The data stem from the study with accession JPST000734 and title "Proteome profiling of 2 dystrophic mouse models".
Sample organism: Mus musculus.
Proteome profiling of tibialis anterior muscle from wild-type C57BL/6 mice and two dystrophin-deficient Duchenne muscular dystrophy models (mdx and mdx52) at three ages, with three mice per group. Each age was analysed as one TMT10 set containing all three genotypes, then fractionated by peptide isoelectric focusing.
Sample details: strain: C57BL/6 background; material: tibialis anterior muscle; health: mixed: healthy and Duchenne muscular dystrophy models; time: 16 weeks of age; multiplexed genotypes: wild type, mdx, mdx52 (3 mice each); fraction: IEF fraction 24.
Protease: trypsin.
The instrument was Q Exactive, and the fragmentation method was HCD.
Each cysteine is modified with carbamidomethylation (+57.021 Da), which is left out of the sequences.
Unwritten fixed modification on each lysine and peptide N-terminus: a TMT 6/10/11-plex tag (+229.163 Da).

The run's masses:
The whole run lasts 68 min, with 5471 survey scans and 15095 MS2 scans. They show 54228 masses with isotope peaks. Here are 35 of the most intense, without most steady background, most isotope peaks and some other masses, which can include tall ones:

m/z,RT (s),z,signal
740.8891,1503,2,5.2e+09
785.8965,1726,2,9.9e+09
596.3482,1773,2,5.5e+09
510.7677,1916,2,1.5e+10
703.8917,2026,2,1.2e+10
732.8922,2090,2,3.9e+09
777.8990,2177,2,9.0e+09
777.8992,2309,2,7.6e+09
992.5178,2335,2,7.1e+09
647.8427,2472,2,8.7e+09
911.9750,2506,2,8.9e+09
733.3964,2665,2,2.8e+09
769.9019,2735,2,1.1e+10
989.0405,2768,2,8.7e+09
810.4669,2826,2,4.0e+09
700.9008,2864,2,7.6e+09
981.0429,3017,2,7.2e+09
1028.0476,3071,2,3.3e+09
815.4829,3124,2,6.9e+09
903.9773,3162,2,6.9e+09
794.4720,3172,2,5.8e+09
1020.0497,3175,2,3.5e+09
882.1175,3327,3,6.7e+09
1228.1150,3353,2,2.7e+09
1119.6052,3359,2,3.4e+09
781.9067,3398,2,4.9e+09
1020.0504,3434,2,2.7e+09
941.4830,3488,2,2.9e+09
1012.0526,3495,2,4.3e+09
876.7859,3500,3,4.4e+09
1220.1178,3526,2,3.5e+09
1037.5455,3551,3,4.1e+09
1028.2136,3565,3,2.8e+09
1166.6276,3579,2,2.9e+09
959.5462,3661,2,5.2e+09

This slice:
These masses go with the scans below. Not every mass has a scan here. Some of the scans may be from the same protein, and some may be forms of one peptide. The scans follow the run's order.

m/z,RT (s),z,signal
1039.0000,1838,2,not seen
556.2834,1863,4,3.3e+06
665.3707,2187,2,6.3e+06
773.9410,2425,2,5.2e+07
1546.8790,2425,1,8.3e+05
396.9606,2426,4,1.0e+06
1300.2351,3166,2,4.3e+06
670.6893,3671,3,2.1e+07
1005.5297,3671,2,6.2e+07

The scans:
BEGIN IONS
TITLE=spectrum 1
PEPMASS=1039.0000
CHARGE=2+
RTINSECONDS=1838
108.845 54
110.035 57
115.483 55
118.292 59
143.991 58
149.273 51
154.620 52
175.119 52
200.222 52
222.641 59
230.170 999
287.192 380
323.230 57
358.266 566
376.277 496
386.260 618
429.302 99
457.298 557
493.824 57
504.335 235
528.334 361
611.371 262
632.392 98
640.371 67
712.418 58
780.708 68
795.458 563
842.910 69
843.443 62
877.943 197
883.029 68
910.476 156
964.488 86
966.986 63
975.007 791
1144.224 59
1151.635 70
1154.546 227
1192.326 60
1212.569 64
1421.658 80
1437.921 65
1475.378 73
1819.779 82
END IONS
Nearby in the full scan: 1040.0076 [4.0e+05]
Proposed peptide: GVAAM[+15.9949]TM[+15.9949]DEDYQQK (99%)
Fragment annotation: {"cleaved tag": 230.17, "b1": 287.19, "a2": 358.27, "y1": 376.28, "b2": 386.26, "a3": 429.30, "b3": 457.30, "y2": 504.34, "b4": 528.33, "b5-CH4SO": 611.37, "y3": 632.39, "b6-CH4SO": 712.42, "y4": 795.46, "y5": 910.48, "y7": 1154.55}

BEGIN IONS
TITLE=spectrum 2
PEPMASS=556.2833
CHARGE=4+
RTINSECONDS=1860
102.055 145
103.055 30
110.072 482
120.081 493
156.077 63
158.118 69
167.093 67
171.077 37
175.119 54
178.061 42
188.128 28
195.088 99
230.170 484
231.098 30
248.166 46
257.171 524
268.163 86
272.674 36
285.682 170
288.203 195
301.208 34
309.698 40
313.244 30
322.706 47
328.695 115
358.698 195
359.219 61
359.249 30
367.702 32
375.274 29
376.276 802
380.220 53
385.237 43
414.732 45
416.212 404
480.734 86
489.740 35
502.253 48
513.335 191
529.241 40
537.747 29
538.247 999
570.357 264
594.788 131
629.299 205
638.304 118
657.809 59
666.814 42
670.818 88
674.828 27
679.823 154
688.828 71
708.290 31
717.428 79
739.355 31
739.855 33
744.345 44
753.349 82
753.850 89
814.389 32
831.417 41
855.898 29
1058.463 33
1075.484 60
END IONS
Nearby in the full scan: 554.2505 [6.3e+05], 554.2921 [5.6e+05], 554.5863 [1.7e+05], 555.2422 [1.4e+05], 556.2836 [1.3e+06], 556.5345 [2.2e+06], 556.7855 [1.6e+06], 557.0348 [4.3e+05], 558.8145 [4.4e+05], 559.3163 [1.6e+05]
Proposed peptide: ASRGDDEDISTEFGHK (99%)
Fragment annotation: {"Imm-E": 102.06, "Imm-H": 110.07, "Imm-F": 120.08, "int(GH-CO)": 167.09, "int(GH)": 195.09, "cleaved tag": 230.17, "int(TE)": 231.10, "y2^2": 257.17, "b3^2": 272.67, "y3^2": 285.68, "b1": 301.21, "b5^2": 358.70, "y4^2": 359.22, "y1-NH3": 359.25, "y1": 376.28, "y5-H2O^2": 414.73, "b6^2": 416.21, "b7^2": 480.73, "y2": 513.34, "b8-H2O^2": 529.24, "b8^2": 538.25, "y3": 570.36, "b9^2": 594.79, "b10-H2O^2": 629.30, "b10^2": 638.30, "b11-H2O^2": 679.82, "b11^2": 688.83, "y4": 717.43, "b12-H2O^2": 744.35, "b12^2": 753.35, "b12^2 M+1": 753.85, "b6-NH3": 814.39, "b6": 831.42, "b8-NH3": 1058.46, "b8": 1075.48}

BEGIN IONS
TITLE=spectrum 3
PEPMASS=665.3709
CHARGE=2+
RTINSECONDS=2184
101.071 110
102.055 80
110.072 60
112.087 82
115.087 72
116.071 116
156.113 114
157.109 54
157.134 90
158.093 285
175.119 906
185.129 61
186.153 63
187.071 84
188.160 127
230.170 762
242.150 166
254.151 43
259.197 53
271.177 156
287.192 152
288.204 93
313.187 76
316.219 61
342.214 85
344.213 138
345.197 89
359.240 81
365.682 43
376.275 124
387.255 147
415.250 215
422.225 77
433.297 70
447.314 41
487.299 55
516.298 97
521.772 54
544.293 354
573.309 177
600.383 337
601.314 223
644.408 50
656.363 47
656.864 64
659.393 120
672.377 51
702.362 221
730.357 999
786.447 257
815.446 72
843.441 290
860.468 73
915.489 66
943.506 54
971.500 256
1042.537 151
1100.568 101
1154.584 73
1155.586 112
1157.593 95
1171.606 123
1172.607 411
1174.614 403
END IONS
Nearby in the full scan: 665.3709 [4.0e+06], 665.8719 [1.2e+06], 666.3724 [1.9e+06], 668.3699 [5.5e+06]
Proposed peptide: GGAEGELQALR (99%)
Fragment annotation: {"Imm-Q": 101.07, "Imm-E": 102.06, "Imm-R-NH3": 112.09, "y1-H2O": 157.11, "int(AL-CO)": 157.13, "y1-NH3": 158.09, "y1": 175.12, "int(AL)": 185.13, "int(EG)": 187.07, "cleaved tag": 230.17, "int(LQ)": 242.15, "a1": 259.20, "y2-NH3": 271.18, "b1": 287.19, "y2": 288.20, "int(LQA)": 313.19, "a2": 316.22, "y3-NH3": 342.21, "b2": 344.21, "y3": 359.24, "a3": 387.26, "b3": 415.25, "y4": 487.30, "a4": 516.30, "b4": 544.29, "y5": 600.38, "b5": 601.31, "prec-H2O^2": 656.36, "prec-H2O^2 M+1": 656.86, "a6": 702.36, "b6": 730.36, "y7": 786.45, "a7": 815.45, "b7": 843.44, "y8": 915.49, "a8": 943.51, "b8": 971.50, "b9": 1042.54}

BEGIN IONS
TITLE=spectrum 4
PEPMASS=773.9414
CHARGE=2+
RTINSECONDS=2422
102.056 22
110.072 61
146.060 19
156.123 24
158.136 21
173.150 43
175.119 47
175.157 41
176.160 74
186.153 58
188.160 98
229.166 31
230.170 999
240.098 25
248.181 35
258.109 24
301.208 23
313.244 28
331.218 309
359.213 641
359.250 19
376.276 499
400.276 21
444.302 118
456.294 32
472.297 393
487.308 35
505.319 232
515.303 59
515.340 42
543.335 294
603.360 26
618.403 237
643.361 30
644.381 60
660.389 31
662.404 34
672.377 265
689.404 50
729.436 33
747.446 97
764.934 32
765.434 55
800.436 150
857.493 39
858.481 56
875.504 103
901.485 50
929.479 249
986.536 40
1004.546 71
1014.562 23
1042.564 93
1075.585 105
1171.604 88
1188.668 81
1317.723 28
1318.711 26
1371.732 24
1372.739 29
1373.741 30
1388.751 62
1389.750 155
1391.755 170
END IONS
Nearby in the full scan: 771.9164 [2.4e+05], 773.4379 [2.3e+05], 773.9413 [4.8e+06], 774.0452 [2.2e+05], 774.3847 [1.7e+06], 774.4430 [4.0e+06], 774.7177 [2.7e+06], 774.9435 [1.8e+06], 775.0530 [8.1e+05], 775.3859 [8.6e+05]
Proposed peptide: ELAEQELEK (99%)
Fragment annotation: {"Imm-E": 102.06, "cleaved tag": 230.17, "int(EQ-H2O)": 240.10, "int(EQ)": 258.11, "a1": 331.22, "b1": 359.21, "y1-NH3": 359.25, "y1": 376.28, "a2": 444.30, "b2": 472.30, "y2-H2O": 487.31, "y2": 505.32, "a3": 515.34, "b3": 543.34, "y3": 618.40, "a4": 644.38, "b4": 672.38, "y4-H2O": 729.44, "y4": 747.45, "prec-H2O^2": 764.93, "prec-NH3^2": 765.43, "b5": 800.44, "y5-H2O": 857.49, "y5-NH3": 858.48, "y5": 875.50, "a6": 901.49, "b6": 929.48, "y6-H2O": 986.54, "y6": 1004.55, "a7": 1014.56, "b7": 1042.56, "y7": 1075.59, "b8": 1171.60, "y8": 1188.67}

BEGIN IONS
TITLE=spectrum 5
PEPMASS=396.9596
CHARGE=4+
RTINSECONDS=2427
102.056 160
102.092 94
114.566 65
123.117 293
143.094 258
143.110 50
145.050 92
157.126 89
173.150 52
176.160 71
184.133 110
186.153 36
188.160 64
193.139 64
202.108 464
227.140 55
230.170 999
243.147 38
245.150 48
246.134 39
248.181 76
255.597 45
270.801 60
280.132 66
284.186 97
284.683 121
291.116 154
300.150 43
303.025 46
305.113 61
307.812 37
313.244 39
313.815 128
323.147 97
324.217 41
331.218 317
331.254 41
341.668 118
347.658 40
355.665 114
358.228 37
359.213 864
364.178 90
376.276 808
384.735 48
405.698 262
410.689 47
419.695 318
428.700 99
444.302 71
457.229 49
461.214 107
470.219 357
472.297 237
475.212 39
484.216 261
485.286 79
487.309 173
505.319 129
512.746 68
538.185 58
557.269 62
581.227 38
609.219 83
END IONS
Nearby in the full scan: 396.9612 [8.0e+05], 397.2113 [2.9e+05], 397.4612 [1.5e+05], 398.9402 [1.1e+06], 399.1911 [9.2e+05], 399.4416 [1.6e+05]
Against scan 4, the neutral mass is about 37.94 Da heavier. Recurring here: scan 4's b1, b2, y1 and y2.
Proposed peptide: ELAEQELEK with a calcium ion in place of two protons (+37.947 Da); the site is not settled (90%)
Fragment annotation: {"Imm-E": 102.06, "cleaved tag": 230.17, "a1": 331.22, "b1": 359.21, "y1": 376.28, "a2": 444.30, "b2": 472.30, "y2-H2O": 487.31, "y2": 505.32, "y6-H2O^2": 512.75, "int(E[+37.9469]QEL)": 538.19, "y7^2": 557.27}

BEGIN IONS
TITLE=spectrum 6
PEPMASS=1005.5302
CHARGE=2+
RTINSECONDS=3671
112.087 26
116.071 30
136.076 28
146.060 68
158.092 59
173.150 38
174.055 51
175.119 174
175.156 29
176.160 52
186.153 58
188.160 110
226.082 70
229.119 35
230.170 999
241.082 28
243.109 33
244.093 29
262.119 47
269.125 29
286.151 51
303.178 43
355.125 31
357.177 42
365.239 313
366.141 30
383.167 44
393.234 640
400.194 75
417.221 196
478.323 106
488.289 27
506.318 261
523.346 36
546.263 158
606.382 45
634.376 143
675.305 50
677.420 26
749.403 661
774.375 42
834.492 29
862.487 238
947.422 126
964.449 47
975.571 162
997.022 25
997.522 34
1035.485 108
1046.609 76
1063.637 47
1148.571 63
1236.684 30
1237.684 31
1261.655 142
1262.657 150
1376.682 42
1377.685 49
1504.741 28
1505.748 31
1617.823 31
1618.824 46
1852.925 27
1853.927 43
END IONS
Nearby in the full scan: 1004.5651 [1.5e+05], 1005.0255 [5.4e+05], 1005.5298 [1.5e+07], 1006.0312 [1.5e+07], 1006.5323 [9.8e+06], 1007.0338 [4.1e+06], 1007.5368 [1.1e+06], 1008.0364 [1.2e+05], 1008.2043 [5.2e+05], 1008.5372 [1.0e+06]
Proposed peptide: YLQDLLAW[+3.9949]VEENQR (90%)
Fragment annotation: {"Imm-R-NH3": 112.09, "Imm-Y": 136.08, "y1-NH3": 158.09, "y1": 175.12, "int(DL)": 229.12, "cleaved tag": 230.17, "int(NQ)": 243.11, "int(QD)": 244.09, "int(AW[+3.9949])": 262.12, "y2-NH3": 286.15, "y2": 303.18, "int(LQD)": 357.18, "a1": 365.24, "b1": 393.23, "y3-NH3": 400.19, "y3": 417.22, "a2": 478.32, "int(LLAW[+3.9949])": 488.29, "b2": 506.32, "y4": 546.26, "a3": 606.38, "b3": 634.38, "y5": 675.31, "b4": 749.40, "y6": 774.38, "a5": 834.49, "b5": 862.49, "y7-NH3": 947.42, "y7": 964.45, "b6": 975.57, "prec-NH3^2": 997.02, "prec-NH3^2 M+1": 997.52, "y8": 1035.49, "b7": 1046.61, "y9": 1148.57, "b8": 1236.68, "b8 M+1": 1237.68, "y10": 1261.66, "y10 M+1": 1262.66, "y11": 1376.68, "y11 M+1": 1377.69, "y12": 1504.74, "y12 M+1": 1505.75, "y13": 1617.82, "y13 M+1": 1618.82}

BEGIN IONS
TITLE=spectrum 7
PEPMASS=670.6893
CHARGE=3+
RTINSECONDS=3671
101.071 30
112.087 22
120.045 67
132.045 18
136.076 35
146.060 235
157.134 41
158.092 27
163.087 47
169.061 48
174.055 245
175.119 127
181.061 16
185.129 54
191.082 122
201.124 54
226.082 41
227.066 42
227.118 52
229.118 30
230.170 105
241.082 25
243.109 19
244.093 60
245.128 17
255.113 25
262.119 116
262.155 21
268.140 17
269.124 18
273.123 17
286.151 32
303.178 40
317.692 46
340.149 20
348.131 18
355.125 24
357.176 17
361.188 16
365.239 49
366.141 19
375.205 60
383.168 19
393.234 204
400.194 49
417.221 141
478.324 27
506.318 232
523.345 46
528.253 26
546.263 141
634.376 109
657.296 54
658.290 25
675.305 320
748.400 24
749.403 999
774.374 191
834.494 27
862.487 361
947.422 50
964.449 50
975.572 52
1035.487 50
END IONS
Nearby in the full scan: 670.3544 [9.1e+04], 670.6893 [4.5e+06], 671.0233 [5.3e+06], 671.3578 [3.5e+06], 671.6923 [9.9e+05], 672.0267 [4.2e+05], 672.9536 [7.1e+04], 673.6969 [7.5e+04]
The same neutral mass as scan 6, at another charge and at about the same time. Recurring here: scan 6's y1, y2, y3, y4, y5, y6, y7 and y8.
Proposed peptide: YLQDLLAW[+3.9949]VEENQR (90%)
Fragment annotation: {"Imm-Q": 101.07, "Imm-R-NH3": 112.09, "Imm-Y": 136.08, "int(LA-CO)": 157.13, "y1-NH3": 158.09, "y1": 175.12, "int(LA)": 185.13, "int(DL-CO)": 201.12, "int(DL)": 229.12, "cleaved tag": 230.17, "int(NQ)": 243.11, "int(QD)": 244.09, "int(AW[+3.9949])": 262.12, "y2-NH3": 286.15, "y2": 303.18, "int(LQD)": 357.18, "int(AW[+3.9949]V)": 361.19, "a1": 365.24, "int(LAW[+3.9949])": 375.21, "b1": 393.23, "y3-NH3": 400.19, "y3": 417.22, "a2": 478.32, "b2": 506.32, "y4-H2O": 528.25, "y4": 546.26, "b3": 634.38, "y5-H2O": 657.30, "y5": 675.31, "b4": 749.40, "y6": 774.37, "a5": 834.49, "b5": 862.49, "y7-NH3": 947.42, "y7": 964.45, "b6": 975.57, "y8": 1035.49}

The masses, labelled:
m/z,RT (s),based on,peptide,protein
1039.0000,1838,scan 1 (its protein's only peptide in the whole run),GVAAM[+15.9949]TM[+15.9949]DEDYQQK,Vps13a (rests on one peptide)
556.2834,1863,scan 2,ASRGDDEDISTEFGHK,Hrc
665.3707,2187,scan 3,GGAEGELQALR,Plec
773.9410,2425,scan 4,ELAEQELEK,Plec
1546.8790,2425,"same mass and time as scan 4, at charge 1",ELAEQELEK,Plec
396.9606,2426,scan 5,"ELAEQELEK, carrying a calcium ion in place of two protons (+37.947 Da) at an undetermined site",Plec
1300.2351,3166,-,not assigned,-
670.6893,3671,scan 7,YLQDLLAW[+3.9949]VEENQR,Plec
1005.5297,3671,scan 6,YLQDLLAW[+3.9949]VEENQR,Plec

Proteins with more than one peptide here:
- Scans 3, 4, 5, 6 and 7: 3 peptides of Plectin (Plec, Q9QXS1). These scans cover residues 669-682, 1614-1624 and 1833-1841 of its 4691 residues.